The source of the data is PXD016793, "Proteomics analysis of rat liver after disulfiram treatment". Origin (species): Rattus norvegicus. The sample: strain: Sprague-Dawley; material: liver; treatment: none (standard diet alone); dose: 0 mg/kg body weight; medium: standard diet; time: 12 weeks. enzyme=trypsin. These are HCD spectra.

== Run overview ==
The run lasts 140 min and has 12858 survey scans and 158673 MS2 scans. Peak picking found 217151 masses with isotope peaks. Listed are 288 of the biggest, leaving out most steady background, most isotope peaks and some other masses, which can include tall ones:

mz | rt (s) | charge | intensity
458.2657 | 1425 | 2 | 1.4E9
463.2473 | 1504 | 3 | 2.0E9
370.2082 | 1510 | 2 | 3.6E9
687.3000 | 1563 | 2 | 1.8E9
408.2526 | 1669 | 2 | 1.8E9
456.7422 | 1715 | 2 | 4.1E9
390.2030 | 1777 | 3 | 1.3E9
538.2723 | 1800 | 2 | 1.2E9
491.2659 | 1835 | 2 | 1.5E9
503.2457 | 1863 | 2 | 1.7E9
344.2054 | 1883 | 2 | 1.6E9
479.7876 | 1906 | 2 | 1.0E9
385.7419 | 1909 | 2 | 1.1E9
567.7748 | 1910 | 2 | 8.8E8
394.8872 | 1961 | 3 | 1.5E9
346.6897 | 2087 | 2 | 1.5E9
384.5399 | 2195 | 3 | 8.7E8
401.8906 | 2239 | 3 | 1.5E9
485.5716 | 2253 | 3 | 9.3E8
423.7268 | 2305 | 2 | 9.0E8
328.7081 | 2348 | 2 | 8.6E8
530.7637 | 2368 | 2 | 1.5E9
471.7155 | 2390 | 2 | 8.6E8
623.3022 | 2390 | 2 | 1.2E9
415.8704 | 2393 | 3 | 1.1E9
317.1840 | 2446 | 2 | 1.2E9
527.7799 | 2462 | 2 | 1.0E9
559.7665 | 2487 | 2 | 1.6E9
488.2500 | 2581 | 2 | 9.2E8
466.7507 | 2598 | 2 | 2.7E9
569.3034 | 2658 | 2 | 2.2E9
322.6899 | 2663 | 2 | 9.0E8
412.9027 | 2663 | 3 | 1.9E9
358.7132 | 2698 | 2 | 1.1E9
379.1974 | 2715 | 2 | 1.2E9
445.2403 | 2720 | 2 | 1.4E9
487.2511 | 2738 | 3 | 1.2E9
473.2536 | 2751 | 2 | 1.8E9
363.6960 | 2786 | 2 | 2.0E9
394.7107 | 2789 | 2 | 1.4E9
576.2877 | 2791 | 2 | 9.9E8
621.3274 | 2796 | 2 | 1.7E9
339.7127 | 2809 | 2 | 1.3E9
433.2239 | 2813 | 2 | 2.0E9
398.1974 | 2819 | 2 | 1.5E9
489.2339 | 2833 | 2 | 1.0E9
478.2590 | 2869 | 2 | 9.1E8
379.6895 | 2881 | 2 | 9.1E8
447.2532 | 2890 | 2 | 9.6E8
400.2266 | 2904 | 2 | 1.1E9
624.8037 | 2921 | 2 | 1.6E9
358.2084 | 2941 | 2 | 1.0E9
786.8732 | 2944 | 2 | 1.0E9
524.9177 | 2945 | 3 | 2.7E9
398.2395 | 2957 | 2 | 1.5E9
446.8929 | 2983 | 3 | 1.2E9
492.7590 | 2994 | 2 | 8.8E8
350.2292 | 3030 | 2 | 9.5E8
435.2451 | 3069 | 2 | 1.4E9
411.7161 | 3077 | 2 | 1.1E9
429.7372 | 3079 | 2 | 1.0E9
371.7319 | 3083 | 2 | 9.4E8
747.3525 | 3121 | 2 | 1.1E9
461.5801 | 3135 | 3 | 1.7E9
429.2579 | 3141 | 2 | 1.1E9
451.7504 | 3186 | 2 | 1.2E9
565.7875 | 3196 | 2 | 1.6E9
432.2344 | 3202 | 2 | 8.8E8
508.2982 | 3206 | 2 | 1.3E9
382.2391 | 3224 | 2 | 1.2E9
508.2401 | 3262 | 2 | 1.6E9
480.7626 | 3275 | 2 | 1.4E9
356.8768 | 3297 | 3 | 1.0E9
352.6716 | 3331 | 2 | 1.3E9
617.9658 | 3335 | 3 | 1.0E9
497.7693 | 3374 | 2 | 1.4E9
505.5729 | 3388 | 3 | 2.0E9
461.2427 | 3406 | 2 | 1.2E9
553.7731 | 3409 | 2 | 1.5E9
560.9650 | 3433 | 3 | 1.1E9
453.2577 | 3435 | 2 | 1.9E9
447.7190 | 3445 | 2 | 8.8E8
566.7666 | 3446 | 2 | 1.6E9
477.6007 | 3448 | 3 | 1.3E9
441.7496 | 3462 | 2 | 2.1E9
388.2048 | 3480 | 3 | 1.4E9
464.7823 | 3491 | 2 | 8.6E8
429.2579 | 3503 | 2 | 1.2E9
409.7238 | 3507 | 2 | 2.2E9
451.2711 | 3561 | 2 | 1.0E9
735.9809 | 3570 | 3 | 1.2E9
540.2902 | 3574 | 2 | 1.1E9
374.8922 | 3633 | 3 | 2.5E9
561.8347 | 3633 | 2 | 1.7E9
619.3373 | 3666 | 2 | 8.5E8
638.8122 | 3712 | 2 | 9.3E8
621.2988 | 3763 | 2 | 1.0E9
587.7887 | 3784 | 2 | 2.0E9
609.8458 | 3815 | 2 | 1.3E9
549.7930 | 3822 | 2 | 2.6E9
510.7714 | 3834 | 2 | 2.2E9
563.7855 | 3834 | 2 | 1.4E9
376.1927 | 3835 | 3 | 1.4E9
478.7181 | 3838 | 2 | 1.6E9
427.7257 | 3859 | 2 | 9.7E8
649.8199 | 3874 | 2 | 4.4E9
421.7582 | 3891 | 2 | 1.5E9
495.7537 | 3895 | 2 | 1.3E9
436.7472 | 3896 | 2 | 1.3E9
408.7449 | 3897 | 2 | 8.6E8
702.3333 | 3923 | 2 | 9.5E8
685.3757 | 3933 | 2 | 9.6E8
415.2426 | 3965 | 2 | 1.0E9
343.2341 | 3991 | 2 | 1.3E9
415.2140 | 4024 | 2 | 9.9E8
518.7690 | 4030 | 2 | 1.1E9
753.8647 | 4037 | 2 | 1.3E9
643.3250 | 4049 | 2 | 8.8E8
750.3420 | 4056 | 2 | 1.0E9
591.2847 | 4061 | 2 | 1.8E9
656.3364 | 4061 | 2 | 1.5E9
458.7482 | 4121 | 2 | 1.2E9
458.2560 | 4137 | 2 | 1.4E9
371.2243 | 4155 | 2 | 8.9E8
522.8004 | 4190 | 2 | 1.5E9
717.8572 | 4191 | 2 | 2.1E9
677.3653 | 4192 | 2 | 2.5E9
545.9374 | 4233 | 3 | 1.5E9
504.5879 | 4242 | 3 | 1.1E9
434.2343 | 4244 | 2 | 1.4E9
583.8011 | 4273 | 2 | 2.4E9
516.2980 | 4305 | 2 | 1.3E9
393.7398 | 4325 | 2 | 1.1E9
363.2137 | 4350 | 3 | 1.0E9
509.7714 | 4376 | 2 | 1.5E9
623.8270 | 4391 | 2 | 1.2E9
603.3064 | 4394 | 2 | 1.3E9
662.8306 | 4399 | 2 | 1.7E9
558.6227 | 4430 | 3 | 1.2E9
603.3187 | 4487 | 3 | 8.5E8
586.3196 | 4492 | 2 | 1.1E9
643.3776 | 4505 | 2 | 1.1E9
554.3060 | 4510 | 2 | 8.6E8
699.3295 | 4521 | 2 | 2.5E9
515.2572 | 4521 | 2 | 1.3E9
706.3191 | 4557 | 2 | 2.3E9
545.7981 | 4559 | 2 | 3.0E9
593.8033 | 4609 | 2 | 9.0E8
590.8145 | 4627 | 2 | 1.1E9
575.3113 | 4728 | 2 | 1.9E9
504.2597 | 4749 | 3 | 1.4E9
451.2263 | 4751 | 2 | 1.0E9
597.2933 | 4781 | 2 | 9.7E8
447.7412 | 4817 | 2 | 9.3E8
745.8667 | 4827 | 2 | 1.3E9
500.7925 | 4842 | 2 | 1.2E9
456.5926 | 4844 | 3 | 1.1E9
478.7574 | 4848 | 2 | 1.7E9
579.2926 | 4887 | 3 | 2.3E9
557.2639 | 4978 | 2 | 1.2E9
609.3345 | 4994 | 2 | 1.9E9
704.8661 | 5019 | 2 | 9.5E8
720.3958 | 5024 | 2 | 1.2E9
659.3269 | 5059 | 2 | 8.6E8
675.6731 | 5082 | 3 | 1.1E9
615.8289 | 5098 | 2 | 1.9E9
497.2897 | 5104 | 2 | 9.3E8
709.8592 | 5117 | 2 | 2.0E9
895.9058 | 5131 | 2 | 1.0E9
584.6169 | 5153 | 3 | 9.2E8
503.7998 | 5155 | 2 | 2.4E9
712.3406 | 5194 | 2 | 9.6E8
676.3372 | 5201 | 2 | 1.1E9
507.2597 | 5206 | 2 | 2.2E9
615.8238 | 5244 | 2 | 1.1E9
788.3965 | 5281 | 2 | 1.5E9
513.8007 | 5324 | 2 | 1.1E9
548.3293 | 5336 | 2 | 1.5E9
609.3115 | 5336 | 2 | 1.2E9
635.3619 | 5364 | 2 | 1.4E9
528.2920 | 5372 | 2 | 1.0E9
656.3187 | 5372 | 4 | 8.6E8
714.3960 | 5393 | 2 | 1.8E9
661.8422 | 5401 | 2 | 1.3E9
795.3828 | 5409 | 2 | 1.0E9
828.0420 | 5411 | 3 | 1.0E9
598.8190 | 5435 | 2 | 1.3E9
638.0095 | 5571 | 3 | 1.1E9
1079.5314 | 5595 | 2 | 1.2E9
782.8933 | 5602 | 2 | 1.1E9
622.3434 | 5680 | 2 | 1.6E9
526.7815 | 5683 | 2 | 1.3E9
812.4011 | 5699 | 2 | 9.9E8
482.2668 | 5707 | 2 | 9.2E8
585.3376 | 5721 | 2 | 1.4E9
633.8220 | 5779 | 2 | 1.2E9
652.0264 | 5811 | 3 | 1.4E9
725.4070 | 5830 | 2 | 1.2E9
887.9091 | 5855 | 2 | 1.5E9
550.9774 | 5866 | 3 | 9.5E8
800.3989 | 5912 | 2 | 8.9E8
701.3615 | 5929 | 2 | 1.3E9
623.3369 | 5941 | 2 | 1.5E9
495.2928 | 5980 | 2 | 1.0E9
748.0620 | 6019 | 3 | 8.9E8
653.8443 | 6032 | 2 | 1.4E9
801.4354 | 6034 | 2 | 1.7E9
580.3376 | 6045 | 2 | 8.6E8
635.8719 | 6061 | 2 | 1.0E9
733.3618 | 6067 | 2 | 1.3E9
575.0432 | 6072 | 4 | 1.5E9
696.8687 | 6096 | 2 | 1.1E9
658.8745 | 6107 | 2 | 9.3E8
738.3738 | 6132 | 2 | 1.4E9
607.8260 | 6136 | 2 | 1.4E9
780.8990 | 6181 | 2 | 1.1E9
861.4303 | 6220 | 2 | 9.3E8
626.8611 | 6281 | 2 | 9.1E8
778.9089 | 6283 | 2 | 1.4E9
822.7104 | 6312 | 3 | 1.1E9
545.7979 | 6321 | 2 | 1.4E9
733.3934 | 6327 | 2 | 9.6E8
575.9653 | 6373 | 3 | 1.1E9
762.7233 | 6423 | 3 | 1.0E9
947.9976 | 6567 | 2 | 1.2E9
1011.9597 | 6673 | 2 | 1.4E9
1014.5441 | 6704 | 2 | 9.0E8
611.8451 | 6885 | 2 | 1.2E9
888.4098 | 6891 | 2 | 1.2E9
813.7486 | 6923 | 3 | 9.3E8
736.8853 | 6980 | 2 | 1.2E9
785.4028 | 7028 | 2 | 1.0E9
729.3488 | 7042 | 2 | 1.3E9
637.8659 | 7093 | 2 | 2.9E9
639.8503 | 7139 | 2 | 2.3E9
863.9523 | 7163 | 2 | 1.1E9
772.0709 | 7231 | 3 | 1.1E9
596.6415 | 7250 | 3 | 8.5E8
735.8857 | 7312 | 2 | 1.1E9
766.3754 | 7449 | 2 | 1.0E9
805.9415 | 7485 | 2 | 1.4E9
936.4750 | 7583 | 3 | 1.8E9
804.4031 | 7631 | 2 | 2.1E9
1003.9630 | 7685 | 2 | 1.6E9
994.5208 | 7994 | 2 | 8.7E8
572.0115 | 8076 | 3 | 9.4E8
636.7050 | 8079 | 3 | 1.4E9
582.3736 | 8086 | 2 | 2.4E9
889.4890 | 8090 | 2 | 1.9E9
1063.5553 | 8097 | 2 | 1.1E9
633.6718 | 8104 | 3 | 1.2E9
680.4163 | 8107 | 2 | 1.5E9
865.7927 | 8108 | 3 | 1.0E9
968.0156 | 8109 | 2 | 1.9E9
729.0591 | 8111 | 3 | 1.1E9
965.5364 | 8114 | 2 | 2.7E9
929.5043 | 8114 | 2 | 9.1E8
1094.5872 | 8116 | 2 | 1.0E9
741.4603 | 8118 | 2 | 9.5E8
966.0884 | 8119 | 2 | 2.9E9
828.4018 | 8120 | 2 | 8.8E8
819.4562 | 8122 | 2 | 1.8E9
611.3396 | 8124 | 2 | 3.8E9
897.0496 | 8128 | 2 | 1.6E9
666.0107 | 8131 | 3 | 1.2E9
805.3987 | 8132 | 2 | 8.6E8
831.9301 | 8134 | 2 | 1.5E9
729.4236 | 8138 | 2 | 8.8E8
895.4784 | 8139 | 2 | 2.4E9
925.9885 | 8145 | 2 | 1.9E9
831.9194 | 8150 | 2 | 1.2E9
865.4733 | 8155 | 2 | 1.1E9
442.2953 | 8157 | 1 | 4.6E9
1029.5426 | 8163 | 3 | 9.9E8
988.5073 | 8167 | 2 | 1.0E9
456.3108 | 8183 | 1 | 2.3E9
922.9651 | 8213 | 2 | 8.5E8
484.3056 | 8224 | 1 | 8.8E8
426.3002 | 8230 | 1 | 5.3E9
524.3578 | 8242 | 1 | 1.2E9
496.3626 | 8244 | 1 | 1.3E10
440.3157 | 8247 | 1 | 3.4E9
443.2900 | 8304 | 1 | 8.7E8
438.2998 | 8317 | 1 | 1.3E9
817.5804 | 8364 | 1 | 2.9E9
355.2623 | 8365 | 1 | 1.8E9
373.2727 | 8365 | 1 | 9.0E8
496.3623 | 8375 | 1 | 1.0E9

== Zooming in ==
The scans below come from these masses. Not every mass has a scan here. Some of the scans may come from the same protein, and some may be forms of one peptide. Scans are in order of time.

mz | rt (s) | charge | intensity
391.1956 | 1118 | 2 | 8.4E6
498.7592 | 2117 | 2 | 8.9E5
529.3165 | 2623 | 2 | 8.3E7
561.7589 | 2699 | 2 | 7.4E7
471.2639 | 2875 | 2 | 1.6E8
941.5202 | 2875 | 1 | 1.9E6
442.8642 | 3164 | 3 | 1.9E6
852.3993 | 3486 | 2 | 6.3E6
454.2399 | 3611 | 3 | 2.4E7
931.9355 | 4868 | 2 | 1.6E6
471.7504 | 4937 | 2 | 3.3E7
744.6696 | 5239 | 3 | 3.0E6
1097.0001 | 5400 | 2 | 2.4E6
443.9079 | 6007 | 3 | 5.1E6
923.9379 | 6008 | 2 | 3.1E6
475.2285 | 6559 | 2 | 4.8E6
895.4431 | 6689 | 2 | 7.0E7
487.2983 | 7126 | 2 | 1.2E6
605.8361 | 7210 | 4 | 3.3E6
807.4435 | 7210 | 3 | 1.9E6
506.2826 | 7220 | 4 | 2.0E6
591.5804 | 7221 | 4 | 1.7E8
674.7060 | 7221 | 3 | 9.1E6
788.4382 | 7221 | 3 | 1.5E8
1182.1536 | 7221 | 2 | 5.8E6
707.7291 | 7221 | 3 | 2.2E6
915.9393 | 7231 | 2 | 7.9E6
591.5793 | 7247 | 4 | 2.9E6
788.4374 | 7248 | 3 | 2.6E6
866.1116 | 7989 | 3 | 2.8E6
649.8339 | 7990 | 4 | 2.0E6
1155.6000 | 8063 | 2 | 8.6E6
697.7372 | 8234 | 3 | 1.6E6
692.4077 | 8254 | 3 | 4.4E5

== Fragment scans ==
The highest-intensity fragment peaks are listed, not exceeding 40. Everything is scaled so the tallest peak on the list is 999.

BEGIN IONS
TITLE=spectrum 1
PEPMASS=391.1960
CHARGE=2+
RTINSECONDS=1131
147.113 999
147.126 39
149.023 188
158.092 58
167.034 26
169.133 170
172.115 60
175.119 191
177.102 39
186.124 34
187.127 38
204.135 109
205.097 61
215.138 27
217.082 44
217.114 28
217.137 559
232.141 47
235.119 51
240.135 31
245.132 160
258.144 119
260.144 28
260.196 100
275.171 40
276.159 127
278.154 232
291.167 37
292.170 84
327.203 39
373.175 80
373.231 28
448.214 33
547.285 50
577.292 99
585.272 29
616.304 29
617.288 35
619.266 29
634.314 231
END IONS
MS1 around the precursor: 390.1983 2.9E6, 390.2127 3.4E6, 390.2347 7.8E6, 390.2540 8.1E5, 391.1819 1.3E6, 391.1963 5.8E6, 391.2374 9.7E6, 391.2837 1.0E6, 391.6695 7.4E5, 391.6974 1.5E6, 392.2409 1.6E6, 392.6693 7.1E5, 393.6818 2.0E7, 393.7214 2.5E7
Call: FGSSQQK
Conf.: 90%
Lower-ranked matches: none
Assigned peaks:
- 147.113: y1
- 177.102: a2
- 205.097: b2
- 258.144: y2-NH3
- 275.171: y2
- 577.292: y5
- 616.304: y6-H2O
- 617.288: y6-NH3
- 634.314: y6

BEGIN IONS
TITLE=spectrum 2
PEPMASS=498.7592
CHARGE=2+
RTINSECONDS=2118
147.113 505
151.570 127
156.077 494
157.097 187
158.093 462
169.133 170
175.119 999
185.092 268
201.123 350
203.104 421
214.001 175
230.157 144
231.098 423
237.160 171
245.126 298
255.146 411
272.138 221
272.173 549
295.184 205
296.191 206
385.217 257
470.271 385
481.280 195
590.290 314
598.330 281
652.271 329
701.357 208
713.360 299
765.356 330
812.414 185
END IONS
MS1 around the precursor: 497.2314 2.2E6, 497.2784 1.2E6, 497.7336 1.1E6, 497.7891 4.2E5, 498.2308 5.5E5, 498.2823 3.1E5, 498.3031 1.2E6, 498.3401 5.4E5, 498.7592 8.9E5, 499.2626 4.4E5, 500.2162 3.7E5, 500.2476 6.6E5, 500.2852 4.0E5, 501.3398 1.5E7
Call: SPVDQPPTR
Conf.: 99%
Lower-ranked matches: none
Assigned peaks:
- 157.097: a2
- 158.093: y1-NH3
- 175.119: y1
- 185.092: b2
- 470.271: y4
- 598.330: y5
- 713.360: y6

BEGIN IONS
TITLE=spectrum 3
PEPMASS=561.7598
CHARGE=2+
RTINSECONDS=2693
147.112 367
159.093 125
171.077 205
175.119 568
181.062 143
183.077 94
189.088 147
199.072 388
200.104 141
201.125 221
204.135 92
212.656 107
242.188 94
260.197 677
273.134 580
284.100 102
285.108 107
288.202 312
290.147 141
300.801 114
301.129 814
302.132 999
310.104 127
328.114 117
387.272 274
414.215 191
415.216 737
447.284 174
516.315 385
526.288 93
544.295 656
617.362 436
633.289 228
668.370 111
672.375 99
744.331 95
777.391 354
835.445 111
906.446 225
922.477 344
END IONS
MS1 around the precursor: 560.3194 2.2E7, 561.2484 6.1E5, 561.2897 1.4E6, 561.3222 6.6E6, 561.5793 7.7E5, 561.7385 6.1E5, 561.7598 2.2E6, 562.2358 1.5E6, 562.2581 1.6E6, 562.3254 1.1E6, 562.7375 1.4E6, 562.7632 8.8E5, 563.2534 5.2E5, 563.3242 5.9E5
Call: ESEC[+57.0215]TEVLR
Conf.: 99%
Lower-ranked matches: none
Assigned peaks:
- 175.119: y1
- 189.088: a2
- 199.072: b2-H2O
- 288.202: y2
- 328.114: b3-H2O
- 387.272: y3
- 516.315: y4
- 617.362: y5
- 777.391: y6

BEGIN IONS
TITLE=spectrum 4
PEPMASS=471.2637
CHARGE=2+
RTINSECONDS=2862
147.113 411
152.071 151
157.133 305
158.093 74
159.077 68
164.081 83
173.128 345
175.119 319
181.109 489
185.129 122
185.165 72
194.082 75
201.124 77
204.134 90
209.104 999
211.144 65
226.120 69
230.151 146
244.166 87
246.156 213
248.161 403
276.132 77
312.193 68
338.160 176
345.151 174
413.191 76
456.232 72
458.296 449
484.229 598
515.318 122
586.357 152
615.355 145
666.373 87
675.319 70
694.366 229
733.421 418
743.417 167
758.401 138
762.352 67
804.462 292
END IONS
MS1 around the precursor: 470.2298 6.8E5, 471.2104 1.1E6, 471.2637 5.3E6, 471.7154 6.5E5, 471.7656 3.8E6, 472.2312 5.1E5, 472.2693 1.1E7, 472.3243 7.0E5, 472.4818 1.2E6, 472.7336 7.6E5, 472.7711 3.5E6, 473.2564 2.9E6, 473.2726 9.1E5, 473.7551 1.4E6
Call: HAFGAPLTK
Conf.: 99%
Lower-ranked matches: none
Assigned peaks:
- 147.113: y1
- 181.109: a2
- 209.104: b2
- 211.144: internal PL
- 226.120: internal GAP
- 230.151: y2-H2O
- 248.161: y2
- 276.132: internal AFG
- 312.193: internal PLT
- 338.160: b3-H2O
- 413.191: b4
- 456.232: a5
- 458.296: y4
- 484.229: b5
- 586.357: y6
- 666.373: a7
- 694.366: b7
- 733.421: y7
- 804.462: y8

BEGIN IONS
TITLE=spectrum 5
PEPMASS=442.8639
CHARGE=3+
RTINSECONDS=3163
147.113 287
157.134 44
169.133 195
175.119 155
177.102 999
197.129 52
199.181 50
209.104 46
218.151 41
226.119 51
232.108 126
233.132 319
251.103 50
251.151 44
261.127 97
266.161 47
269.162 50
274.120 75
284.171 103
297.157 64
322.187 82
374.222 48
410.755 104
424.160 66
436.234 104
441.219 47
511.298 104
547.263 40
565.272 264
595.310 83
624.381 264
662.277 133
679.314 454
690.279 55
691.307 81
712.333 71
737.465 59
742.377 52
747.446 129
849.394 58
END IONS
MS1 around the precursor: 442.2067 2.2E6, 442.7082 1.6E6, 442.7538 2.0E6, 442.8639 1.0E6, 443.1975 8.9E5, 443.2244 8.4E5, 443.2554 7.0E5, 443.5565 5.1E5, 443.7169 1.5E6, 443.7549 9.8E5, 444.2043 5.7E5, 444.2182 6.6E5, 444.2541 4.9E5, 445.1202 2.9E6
Call: AGDYAHAAEYMK
Conf.: 90%
Lower-ranked matches: none
Assigned peaks:
- 147.113: y1
- 261.127: y2-NH3
- 441.219: y3
- 712.333: y6
- 849.394: y7

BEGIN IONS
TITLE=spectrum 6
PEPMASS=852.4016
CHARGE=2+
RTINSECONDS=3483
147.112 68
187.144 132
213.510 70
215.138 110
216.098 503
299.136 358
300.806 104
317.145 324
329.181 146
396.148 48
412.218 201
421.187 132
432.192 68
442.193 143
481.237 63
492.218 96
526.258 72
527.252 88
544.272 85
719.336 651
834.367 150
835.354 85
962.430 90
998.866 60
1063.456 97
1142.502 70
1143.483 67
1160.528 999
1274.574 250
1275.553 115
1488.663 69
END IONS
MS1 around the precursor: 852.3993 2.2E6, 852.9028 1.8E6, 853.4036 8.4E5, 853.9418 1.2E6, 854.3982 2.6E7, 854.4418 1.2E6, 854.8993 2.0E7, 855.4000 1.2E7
Call: SQTLNPTQDPSEC[+57.0215]VK
Conf.: 99%
Lower-ranked matches: none
Assigned peaks:
- 147.112: y1
- 187.144: internal TL-CO
- 215.138: internal TL
- 216.098: b2
- 299.136: b3-H2O
- 317.145: b3
- 329.181: internal TLN
- 412.218: b4-H2O
- 442.193: internal PTQD
- 526.258: b5-H2O
- 527.252: b5-NH3
- 544.272: b5
- 719.336: y6
- 834.367: y7
- 962.430: y8
- 1063.456: y9
- 1142.502: y10-H2O
- 1143.483: y10-NH3
- 1160.528: y10
- 1274.574: y11

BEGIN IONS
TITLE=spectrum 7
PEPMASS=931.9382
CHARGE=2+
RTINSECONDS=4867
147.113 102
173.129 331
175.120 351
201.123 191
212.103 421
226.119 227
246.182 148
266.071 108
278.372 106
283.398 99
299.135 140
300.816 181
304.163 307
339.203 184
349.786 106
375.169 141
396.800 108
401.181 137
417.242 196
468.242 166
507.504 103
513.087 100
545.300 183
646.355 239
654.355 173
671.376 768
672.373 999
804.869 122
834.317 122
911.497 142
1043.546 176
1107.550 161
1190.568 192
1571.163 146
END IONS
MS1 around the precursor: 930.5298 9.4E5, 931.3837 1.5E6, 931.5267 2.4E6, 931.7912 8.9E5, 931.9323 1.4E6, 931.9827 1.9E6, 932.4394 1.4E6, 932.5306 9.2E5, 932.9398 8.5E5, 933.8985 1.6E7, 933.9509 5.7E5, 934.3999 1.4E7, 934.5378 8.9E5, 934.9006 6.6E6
Call: SLSGTYM[+15.9949]NSM[+15.9949]LTQIER
Conf.: 90%
Lower-ranked matches: none
Assigned peaks:
- 173.129: a2
- 175.120: y1
- 201.123: b2
- 304.163: y2
- 417.242: y3
- 545.300: y4
- 646.355: y5
- 1043.546: y9-CH4SO
- 1107.550: y9

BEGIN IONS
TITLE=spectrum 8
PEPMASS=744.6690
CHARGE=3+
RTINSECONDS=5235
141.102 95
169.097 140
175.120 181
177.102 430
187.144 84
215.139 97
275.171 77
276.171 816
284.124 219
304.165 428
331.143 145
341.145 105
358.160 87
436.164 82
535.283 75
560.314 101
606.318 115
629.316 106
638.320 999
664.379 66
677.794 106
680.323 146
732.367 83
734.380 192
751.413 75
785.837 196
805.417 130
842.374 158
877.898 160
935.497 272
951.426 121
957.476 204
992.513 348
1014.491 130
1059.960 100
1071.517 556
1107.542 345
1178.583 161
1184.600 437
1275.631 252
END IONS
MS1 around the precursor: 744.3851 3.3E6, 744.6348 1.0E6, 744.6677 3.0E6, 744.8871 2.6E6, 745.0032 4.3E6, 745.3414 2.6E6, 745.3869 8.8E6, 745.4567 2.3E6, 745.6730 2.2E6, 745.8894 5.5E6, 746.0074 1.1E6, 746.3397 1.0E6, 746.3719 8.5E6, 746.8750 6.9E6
Call: IGC[+57.0215]FALSEPGNGSDAGAASTTAR with a sodium ion in place of a proton (+21.982 Da); the site is not settled
Conf.: 40%
Lower-ranked matches: none
Assigned peaks:
- 175.120: y1
- 331.143: b3
- 535.283: y5
- 606.318: y6
- 734.380: y8
- 785.837: y17++
- 805.417: y9
- 842.374: y18++
- 877.898: y19++
- 951.426: y20++
- 1059.960: y22++

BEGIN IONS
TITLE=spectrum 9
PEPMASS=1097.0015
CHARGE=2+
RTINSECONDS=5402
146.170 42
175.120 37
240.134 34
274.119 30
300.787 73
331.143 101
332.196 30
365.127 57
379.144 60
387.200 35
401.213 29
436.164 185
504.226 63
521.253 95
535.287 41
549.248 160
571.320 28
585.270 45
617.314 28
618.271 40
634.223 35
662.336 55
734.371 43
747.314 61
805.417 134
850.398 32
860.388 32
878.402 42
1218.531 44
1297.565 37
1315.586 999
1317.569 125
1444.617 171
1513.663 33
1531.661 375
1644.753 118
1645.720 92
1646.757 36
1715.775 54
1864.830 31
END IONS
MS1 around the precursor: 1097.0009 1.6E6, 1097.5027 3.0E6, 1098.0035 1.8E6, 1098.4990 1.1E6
Call: IGC[+57.0215]FALSEPGN[-17.0265]GSDAGAASTTAR
Conf.: 70%
Lower-ranked matches: none
Assigned peaks:
- 175.120: y1
- 331.143: b3
- 332.196: internal FAL
- 365.127: internal GC[+57.0215]F
- 379.144: internal C[+57.0215]FA
- 436.164: internal GC[+57.0215]FA
- 521.253: a5
- 535.287: y5
- 549.248: b5
- 662.336: b6
- 734.371: y8
- 805.417: y9
- 860.388: b8-H2O
- 878.402: b8
- 1218.531: y14
- 1297.565: y15-H2O
- 1315.586: y15
- 1444.617: y16
- 1513.663: y17-H2O
- 1531.661: y17
- 1644.753: y18
- 1715.775: y19

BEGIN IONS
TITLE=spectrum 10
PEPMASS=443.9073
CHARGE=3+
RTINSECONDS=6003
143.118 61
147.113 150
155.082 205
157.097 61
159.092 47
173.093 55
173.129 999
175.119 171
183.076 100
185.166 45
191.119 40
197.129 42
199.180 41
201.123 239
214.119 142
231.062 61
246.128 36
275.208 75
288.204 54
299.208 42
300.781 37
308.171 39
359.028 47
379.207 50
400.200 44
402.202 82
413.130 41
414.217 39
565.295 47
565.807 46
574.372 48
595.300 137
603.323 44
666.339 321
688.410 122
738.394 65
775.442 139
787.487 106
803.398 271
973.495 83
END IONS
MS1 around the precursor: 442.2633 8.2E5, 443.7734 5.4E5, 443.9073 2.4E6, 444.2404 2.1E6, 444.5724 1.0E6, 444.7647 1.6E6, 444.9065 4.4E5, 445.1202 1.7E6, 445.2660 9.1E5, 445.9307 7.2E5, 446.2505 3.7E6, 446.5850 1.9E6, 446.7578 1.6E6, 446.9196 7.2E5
Call: SLGVGLHAFC[+57.0215]IR
Conf.: 99%
Lower-ranked matches: none
Assigned peaks:
- 157.097: internal GV
- 173.129: a2
- 175.119: y1
- 201.123: b2
- 214.119: internal GVG
- 288.204: y2
- 308.171: internal GLH
- 379.207: internal GLHA
- 402.202: y6++
- 565.295: y10++
- 595.300: y4
- 666.339: y5
- 803.398: y6
- 973.495: y8

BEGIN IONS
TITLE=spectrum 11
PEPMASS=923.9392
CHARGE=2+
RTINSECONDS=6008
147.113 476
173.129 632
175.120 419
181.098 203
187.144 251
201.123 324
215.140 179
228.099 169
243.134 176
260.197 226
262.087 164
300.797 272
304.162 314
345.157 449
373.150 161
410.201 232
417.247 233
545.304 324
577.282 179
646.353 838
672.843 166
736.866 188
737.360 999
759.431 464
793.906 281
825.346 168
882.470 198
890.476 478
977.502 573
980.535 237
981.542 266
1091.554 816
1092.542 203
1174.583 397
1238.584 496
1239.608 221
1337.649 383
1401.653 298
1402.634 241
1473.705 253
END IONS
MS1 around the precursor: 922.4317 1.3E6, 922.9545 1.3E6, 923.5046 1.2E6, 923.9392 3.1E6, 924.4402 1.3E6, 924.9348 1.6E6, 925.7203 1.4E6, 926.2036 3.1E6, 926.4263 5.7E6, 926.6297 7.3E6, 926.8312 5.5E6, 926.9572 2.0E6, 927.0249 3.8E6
Relative to scan 7, the neutral mass is about 16.00 Da lighter. Shared peaks include scan 7's b2, y1, y2, y3, y4 and y5. Moved by the same mass: scan 7's y9 to 1091.554.
Call: SLSGTYM[+15.9949]NSMLTQIER
Conf.: 99%
Lower-ranked matches: none
Assigned peaks:
- 173.129: a2
- 175.120: y1
- 187.144: internal LT-CO
- 201.123: b2
- 215.140: internal LT
- 243.134: internal IE
- 262.087: internal M[+15.9949]N
- 304.162: y2
- 417.247: y3
- 545.304: y4
- 646.353: y5
- 759.431: y6
- 890.476: y7
- 977.502: y8
- 1091.554: y9
- 1174.583: y10-CH4SO
- 1238.584: y10
- 1337.649: y11-CH4SO
- 1401.653: y11

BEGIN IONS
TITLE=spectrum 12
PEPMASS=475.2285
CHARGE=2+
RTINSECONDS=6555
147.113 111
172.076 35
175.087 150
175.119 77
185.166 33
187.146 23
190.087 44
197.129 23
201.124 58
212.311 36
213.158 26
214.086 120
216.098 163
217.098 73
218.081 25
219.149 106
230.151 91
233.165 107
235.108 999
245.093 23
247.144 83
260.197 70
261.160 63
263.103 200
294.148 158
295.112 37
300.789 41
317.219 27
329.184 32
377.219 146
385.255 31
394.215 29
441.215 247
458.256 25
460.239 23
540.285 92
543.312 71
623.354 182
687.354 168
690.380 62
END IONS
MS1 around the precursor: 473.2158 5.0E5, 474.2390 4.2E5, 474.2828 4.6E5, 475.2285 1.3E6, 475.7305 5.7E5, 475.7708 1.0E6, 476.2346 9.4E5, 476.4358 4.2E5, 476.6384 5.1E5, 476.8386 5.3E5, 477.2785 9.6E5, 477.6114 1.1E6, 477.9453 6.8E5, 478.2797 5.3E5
Call: DFFVFM[+15.9949]K
Conf.: 99%
Lower-ranked matches: none
Assigned peaks:
- 147.113: y1
- 219.149: internal FV-CO
- 230.151: y2-CH4SO
- 235.108: a2
- 245.093: b2-H2O
- 247.144: internal FV
- 263.103: b2
- 294.148: y2
- 295.112: internal FM[+15.9949]
- 377.219: y3-CH4SO
- 394.215: internal FFV
- 441.215: y3
- 540.285: y4
- 623.354: y5-CH4SO
- 687.354: y5

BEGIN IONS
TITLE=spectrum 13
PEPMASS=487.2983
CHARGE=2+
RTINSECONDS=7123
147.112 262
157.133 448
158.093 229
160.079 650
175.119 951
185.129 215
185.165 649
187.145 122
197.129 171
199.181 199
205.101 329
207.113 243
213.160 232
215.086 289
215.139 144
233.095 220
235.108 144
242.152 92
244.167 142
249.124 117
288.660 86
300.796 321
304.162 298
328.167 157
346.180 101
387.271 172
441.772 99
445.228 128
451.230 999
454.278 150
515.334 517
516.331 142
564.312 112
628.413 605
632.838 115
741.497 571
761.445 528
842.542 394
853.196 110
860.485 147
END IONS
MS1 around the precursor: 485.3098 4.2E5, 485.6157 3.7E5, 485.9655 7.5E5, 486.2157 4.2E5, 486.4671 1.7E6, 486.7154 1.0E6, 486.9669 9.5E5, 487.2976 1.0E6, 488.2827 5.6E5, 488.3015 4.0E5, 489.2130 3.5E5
Call: MTLLQLVR
Conf.: 99%
Lower-ranked matches: none
Assigned peaks:
- 158.093: y1-NH3
- 175.119: y1
- 205.101: a2
- 215.086: b2-H2O
- 233.095: b2
- 328.167: b3-H2O
- 346.180: b3
- 387.271: y3
- 515.334: y4
- 628.413: y5
- 741.497: y6
- 842.542: y7

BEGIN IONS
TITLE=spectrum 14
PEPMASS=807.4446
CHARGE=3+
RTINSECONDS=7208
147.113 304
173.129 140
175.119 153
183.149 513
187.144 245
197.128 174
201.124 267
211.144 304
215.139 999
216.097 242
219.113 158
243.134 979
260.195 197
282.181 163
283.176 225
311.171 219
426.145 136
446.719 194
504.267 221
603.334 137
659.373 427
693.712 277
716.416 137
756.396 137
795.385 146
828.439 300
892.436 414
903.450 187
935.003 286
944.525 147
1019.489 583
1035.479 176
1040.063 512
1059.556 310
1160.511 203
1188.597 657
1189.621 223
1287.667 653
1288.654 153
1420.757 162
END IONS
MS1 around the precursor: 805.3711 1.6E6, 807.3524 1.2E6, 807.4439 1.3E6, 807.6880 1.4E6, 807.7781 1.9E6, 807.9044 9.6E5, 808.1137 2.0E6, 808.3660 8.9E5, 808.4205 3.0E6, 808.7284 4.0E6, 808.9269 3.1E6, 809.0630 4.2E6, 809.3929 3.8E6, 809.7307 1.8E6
Call: ELVPIAAQLDKEH[+57.0215]LFPTSQVK
Conf.: 20%
Lower-ranked matches: ELVPIAAQLDK[+57.0215]EHLFPTSQVK, 10%
Assigned peaks, taking the likeliest candidate:
- 147.113: y1
- 215.139: a2
- 243.134: b2
- 282.181: internal PIA
- 659.373: y6
- 693.712: y18+++
- 935.003: y16++
- 1040.063: y18++

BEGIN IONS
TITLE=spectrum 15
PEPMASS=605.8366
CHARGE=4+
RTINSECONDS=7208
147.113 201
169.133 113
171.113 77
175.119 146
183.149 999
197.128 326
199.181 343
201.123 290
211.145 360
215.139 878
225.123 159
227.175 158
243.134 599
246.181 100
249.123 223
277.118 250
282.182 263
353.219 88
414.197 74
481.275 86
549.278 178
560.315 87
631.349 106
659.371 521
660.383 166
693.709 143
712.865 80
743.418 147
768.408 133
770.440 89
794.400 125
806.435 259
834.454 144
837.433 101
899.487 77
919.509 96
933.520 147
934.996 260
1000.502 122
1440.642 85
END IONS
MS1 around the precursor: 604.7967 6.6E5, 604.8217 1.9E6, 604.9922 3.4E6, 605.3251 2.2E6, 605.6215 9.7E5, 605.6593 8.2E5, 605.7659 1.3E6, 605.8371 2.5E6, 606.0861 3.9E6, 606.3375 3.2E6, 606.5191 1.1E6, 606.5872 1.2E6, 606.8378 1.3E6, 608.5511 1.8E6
Call: ELVPIAAQLDKEH[+57.0215]LFPTSQVK
Conf.: 20%
Lower-ranked matches: ELVPIAAQLDK[+57.0215]EHLFPTSQVK, 15%
Assigned peaks, taking the likeliest candidate:
- 147.113: y1
- 215.139: a2
- 225.123: b2-H2O
- 243.134: b2
- 246.181: y2
- 282.182: internal PIA
- 353.219: internal PIAA
- 414.197: internal PTSQ
- 481.275: internal PIAAQ
- 659.371: y6
- 693.709: y18+++
- 806.435: y7
- 934.996: y16++

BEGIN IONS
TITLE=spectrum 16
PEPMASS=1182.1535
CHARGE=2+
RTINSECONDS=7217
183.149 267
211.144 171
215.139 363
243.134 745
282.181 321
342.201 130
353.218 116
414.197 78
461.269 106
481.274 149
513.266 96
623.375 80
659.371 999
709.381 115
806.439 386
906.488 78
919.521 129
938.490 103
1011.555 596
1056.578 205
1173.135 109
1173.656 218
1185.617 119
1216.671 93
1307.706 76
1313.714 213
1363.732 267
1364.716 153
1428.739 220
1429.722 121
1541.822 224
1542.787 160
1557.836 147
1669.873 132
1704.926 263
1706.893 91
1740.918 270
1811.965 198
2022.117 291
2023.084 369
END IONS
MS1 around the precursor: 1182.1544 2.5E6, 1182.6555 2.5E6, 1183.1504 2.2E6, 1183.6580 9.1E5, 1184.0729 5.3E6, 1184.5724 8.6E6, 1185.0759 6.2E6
Call: ELVPIAAQLDKEHLFPTSQVK
Conf.: 99%
Lower-ranked matches: none
Assigned peaks:
- 183.149: internal PI-CO
- 211.144: internal PI
- 215.139: a2
- 243.134: b2
- 282.181: internal PIA
- 342.201: b3
- 353.218: internal PIAA
- 414.197: internal PTSQ
- 461.269: y4
- 481.274: internal PIAAQ
- 513.266: internal PTSQV
- 623.375: b6
- 659.371: y6
- 806.439: y7
- 906.488: y16++
- 919.521: y8
- 1011.555: y18++
- 1056.578: y9
- 1173.135: precursor-H2O++
- 1185.617: y10
- 1307.706: b12
- 1313.714: y11
- 1428.739: y12
- 1541.822: y13
- 1557.836: b14
- 1669.873: y14
- 1704.926: b15
- 1740.918: y15
- 1811.965: y16
- 2022.117: y18

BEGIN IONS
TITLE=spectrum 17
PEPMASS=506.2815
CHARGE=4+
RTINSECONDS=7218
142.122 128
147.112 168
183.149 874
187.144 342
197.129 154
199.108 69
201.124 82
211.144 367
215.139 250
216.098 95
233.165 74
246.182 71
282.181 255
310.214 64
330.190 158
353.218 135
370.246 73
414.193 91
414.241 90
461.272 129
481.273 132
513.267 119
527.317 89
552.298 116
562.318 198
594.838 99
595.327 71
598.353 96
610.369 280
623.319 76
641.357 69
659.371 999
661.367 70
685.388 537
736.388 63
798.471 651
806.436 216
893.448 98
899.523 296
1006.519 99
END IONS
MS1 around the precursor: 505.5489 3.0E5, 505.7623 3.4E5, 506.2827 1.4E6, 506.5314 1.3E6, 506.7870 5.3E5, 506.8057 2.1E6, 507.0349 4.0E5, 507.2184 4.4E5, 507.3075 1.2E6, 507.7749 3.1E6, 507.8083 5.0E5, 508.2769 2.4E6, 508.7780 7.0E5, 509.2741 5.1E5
Against scan 16, this peptide measures about 341.20 Da lighter. The two peak together, so the shorter may have broken off the longer in the ion source. Recurring here: scan 16's y4, y6 and y7. Moved by the same mass: that scan's b6 to 282.181 (b3 here).
Call: PIAAQLDKEHLFPTSQVK
Conf.: 99%
Lower-ranked matches: none
Assigned peaks:
- 147.112: y1
- 183.149: a2
- 199.108: internal PT
- 211.144: b2
- 216.098: internal SQ
- 246.182: y2
- 282.181: b3
- 330.190: y6++
- 353.218: b4
- 461.272: y4
- 481.273: b5
- 513.267: internal PTSQV
- 552.298: b10++
- 562.318: y5
- 641.357: y6-H2O
- 659.371: y6
- 806.436: y7

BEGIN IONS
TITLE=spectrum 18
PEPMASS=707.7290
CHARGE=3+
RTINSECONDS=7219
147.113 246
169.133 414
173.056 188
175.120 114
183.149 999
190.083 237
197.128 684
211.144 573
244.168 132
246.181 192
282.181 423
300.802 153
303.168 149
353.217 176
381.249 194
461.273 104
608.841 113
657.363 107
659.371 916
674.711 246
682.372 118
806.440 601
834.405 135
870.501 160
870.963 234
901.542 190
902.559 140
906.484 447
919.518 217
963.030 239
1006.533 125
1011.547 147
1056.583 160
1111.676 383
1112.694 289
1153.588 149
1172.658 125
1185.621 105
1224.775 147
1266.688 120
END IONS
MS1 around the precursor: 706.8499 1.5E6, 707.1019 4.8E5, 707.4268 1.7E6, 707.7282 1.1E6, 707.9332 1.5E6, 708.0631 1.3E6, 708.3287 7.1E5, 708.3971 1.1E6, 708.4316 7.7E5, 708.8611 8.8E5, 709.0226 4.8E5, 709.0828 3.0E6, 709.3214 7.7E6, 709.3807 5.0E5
Against scan 17, the neutral mass is about 99.07 Da heavier. The two peak together, so the shorter may have broken off the longer in the ion source. Recurring here: scan 17's y1, y2, y4, y6 and y7. Shifted by that mass: that scan's b3 to 381.249 (b4 here).
Call: VPIAAQLDKEHLFPTSQVK
Conf.: 99%
Lower-ranked matches: none
Assigned peaks:
- 147.113: y1
- 169.133: a2
- 183.149: internal PI-CO
- 197.128: b2
- 211.144: internal PI
- 246.181: y2
- 282.181: internal PIA
- 353.217: internal PIAA
- 381.249: b4
- 461.273: y4
- 657.363: y11++
- 659.371: y6
- 806.440: y7
- 870.963: y15++
- 906.484: y16++
- 919.518: y8
- 963.030: y17++
- 1011.547: y18++
- 1056.583: y9
- 1185.621: y10

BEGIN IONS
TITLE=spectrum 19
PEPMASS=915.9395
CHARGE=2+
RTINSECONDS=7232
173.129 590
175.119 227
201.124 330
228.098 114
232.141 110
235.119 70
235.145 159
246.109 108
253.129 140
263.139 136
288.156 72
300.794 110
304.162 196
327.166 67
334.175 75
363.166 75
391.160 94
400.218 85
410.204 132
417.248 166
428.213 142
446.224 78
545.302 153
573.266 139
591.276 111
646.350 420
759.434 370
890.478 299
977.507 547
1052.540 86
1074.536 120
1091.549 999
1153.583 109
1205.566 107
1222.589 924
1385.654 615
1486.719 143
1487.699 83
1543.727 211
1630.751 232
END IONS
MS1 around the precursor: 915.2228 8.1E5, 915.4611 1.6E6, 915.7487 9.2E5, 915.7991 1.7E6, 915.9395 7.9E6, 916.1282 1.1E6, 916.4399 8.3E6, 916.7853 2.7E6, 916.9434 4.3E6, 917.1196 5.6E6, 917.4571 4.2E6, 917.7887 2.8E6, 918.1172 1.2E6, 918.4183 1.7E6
Against scan 11, this peptide measures about 16.00 Da lighter. Recurring here: that scan's y2, y3, y4, y5, y6, y7, y8 and y9. Moved by the same mass: scan 11's y10 to 1222.589, y11 to 1385.654.
Call: SLSGTYMNSMLTQIER
Conf.: 99%
Lower-ranked matches: none
Assigned peaks:
- 173.129: a2
- 175.119: y1
- 201.124: b2
- 228.098: internal SGT-H2O
- 246.109: internal SGT
- 288.156: b3
- 304.162: y2
- 327.166: b4-H2O
- 400.218: y3-NH3
- 417.248: y3
- 428.213: b5-H2O
- 446.224: b5
- 545.302: y4
- 591.276: b6-H2O
- 646.350: y5
- 759.434: y6
- 890.478: y7
- 977.507: y8
- 1074.536: y9-NH3
- 1091.549: y9
- 1205.566: y10-NH3
- 1222.589: y10
- 1385.654: y11
- 1486.719: y12
- 1543.727: y13
- 1630.751: y14

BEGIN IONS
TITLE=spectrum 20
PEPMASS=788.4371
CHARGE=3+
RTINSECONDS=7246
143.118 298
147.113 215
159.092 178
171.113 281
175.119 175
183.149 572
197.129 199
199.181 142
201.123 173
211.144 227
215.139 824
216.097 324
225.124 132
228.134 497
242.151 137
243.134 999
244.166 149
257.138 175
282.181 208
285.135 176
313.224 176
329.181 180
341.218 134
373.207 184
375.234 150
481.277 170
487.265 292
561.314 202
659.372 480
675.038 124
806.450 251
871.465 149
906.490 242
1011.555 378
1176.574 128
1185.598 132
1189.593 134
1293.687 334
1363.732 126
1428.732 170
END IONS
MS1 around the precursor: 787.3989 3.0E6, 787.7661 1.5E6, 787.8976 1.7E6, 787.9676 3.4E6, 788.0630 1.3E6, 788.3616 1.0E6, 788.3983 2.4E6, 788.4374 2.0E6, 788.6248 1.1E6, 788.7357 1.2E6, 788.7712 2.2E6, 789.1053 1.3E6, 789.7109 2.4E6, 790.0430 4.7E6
The same neutral mass as scan 16, in a different charge state and at about the same time. The peaks in common include that scan's b2, y6, y16++ and y18++.
Call: ELVPIAAQLDKEHLFPTSQVK
Conf.: 90%
Lower-ranked matches: none
Assigned peaks:
- 147.113: y1
- 215.139: a2
- 225.124: b2-H2O
- 243.134: b2
- 282.181: internal PIA
- 481.277: internal PIAAQ
- 659.372: y6
- 906.490: y16++
- 1011.555: y18++

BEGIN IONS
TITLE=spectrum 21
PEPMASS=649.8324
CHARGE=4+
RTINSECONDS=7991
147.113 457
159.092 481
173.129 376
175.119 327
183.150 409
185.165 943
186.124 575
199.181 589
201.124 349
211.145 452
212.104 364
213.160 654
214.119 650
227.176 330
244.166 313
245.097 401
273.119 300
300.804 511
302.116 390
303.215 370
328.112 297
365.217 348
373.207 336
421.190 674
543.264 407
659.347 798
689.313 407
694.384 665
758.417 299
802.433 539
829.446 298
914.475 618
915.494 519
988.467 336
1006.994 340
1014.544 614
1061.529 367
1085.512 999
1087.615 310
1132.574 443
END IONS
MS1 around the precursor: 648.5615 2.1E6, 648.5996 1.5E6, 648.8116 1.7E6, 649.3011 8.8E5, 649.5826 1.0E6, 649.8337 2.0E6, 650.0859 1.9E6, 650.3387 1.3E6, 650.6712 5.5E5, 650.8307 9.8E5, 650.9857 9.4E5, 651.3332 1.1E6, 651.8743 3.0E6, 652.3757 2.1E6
Call: EHWVHILVPM[+15.9949]GFAFGYYLDRK isolated at M+2
Conf.: 85%
Lower-ranked matches: none
Assigned peaks:
- 147.113: y1
- 159.092: imm. W
- 302.116: internal PM[+15.9949]G
- 303.215: y2
- 689.313: b5
- 694.384: y5
- 914.475: y7
- 915.494: b7
- 1014.544: b8
- 1061.529: y8
- 1132.574: y9

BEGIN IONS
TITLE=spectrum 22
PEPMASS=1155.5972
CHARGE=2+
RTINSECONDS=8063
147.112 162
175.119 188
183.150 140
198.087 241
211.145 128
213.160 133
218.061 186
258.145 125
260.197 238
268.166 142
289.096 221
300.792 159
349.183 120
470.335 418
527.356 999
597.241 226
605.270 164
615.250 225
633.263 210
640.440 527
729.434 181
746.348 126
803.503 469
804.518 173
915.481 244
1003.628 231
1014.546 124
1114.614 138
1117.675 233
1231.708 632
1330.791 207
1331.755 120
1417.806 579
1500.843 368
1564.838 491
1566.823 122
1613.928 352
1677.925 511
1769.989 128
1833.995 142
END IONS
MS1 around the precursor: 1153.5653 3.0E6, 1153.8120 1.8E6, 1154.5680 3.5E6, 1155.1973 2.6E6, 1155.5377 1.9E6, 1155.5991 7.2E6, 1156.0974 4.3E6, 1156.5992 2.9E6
Call: GC[+57.0215]ASTGVIM[+15.9949]SVNNSLYLGPILK
Conf.: 99%
Lower-ranked matches: none
Assigned peaks:
- 147.112: y1
- 183.150: internal PI-CO
- 211.145: internal PI
- 213.160: internal VI
- 218.061: b2
- 258.145: internal TGV
- 260.197: y2
- 268.166: internal LGP
- 289.096: b3
- 470.335: y4
- 527.356: y5
- 605.270: a7
- 615.250: b7-H2O
- 633.263: b7
- 640.440: y6
- 746.348: b8
- 803.503: y7
- 1003.628: y9
- 1117.675: y10
- 1231.708: y11
- 1330.791: y12
- 1417.806: y13
- 1500.843: y14-CH4SO
- 1564.838: y14
- 1613.928: y15-CH4SO
- 1677.925: y15
- 1833.995: y17

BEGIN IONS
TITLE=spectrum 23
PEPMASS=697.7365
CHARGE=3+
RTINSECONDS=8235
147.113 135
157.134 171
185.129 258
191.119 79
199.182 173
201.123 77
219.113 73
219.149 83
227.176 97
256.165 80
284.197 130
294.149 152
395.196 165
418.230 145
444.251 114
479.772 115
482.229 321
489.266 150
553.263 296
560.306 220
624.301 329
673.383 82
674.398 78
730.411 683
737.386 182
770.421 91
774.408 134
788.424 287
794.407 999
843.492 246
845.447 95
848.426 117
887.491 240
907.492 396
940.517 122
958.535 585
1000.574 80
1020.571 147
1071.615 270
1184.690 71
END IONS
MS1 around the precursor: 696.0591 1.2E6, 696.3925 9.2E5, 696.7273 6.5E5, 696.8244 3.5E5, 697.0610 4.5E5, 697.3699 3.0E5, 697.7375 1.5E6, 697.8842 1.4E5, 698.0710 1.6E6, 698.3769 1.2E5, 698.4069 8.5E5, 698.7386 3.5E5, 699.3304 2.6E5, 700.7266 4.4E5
Call: IAAQGFTVVAILLGLAASTM[+15.9949]K
Conf.: 99%
Lower-ranked matches: none
Assigned peaks:
- 147.113: y1
- 157.134: a2
- 185.129: b2
- 199.182: internal IL-CO
- 201.123: internal TV
- 227.176: internal IL
- 256.165: b3
- 284.197: internal VAI
- 294.149: y2
- 395.196: y3
- 418.230: y4-CH4SO
- 482.229: y4
- 489.266: y5-CH4SO
- 553.263: y5
- 560.306: y6-CH4SO
- 624.301: y6
- 673.383: y7-CH4SO
- 730.411: y8-CH4SO
- 737.386: y7
- 770.421: b8-H2O
- 788.424: b8
- 794.407: y8
- 843.492: y9-CH4SO
- 887.491: b9
- 907.492: y9
- 940.517: b10-H2O
- 958.535: b10
- 1020.571: y10
- 1071.615: b11
- 1184.690: b12

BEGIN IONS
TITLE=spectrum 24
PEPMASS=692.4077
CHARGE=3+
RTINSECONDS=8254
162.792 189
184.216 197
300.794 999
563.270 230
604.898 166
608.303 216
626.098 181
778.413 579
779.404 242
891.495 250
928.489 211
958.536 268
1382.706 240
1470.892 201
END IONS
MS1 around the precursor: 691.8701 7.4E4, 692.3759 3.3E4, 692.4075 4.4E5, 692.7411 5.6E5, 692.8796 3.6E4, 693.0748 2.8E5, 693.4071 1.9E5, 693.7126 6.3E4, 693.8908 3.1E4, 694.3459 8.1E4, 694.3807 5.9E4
Relative to scan 23, the neutral mass is about 15.99 Da lighter. Recurring here: that scan's b10. Moved by the same mass: that scan's y6 to 608.303, y8 to 778.413, y9 to 891.495.
Call: IAAQGFTVVAILLGLAASTMK
Conf.: 60%
Lower-ranked matches: none
Assigned peaks:
- 608.303: y6
- 778.413: y8
- 891.495: y9
- 958.536: b10

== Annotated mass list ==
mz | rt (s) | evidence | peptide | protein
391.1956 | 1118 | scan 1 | FGSSQQK | Acads
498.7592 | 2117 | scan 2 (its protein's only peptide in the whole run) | SPVDQPPTR | Mrtfb (rests on one peptide)
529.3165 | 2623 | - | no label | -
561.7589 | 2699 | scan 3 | ESEC[+57.0215]TEVLR | Slco1a4
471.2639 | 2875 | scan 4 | HAFGAPLTK | Acads
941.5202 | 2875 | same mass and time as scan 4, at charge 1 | HAFGAPLTK | Acads
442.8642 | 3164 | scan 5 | AGDYAHAAEYMK | Rnmt
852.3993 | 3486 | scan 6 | SQTLNPTQDPSEC[+57.0215]VK | Slco1a4
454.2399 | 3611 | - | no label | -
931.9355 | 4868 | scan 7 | SLSGTYM[+15.9949]NSM[+15.9949]LTQIER | Slco1a4
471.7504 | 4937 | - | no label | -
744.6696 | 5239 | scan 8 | IGC[+57.0215]FALSEPGNGSDAGAASTTAR plus a sodium ion in place of a proton (+21.982 Da), site not determined (only a guess) | Acads, if the peptide is right
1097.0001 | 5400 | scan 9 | IGC[+57.0215]FALSEPGN[-17.0265]GSDAGAASTTAR (uncertain) | Acads, if the peptide is right
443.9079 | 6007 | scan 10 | SLGVGLHAFC[+57.0215]IR | Slco1a4
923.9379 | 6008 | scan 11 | SLSGTYM[+15.9949]NSMLTQIER | Slco1a4
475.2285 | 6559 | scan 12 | DFFVFM[+15.9949]K | Slco1a4
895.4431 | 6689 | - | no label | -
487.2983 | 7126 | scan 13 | MTLLQLVR | Ndufb1
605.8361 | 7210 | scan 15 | ELVPIAAQLDKEH[+57.0215]LFPTSQVK (only a guess) | Acads, if the peptide is right
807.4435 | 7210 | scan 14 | ELVPIAAQLDKEH[+57.0215]LFPTSQVK (only a guess) | Acads, if the peptide is right
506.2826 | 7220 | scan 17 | PIAAQLDKEHLFPTSQVK | Acads
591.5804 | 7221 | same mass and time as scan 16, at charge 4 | ELVPIAAQLDKEHLFPTSQVK | Acads
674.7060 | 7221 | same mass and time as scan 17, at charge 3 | PIAAQLDKEHLFPTSQVK | Acads
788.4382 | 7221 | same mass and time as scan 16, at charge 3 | ELVPIAAQLDKEHLFPTSQVK | Acads
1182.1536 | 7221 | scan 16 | ELVPIAAQLDKEHLFPTSQVK | Acads
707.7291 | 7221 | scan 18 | VPIAAQLDKEHLFPTSQVK | Acads
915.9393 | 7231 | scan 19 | SLSGTYMNSMLTQIER | Slco1a4
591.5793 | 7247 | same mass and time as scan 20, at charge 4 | ELVPIAAQLDKEHLFPTSQVK | Acads
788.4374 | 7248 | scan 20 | ELVPIAAQLDKEHLFPTSQVK | Acads
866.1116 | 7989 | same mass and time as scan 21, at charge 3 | EHWVHILVPM[+15.9949]GFAFGYYLDRK isolated at M+2 | Ndufb1
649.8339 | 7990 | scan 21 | EHWVHILVPM[+15.9949]GFAFGYYLDRK isolated at M+2 | Ndufb1
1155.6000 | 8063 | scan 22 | GC[+57.0215]ASTGVIM[+15.9949]SVNNSLYLGPILK | Acads
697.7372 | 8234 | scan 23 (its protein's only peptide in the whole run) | IAAQGFTVVAILLGLAASTM[+15.9949]K | Higd2a (rests on one peptide)
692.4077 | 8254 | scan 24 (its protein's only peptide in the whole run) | IAAQGFTVVAILLGLAASTMK (uncertain) | Higd2a, if the peptide is right (rests on one peptide)

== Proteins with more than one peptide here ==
- Scans 1, 4, 16, 17, 18, 20 and 22: 6 peptides of Short-chain specific acyl-CoA dehydrogenase, mitochondrial (Acads, P15651). These scans cover residues 52-72, 108-136 and 298-306 of its 412 residues. Scans 8, 9, 14 and 15 may belong here too.
- Scans 3, 6, 7, 10, 11, 12 and 19: 5 peptides of Solute carrier organic anion transporter family member 1A4 (Slco1a4, O35913). These scans cover residues 34-49, 136-150, 303-309, 544-555 and 647-655 of its 661 residues.
- Scans 13 and 21: 2 peptides of NADH dehydrogenase [ubiquinone] 1 beta subcomplex subunit 1 (Ndufb1, P0DN35). These scans cover residues 1-29 of its 57 residues.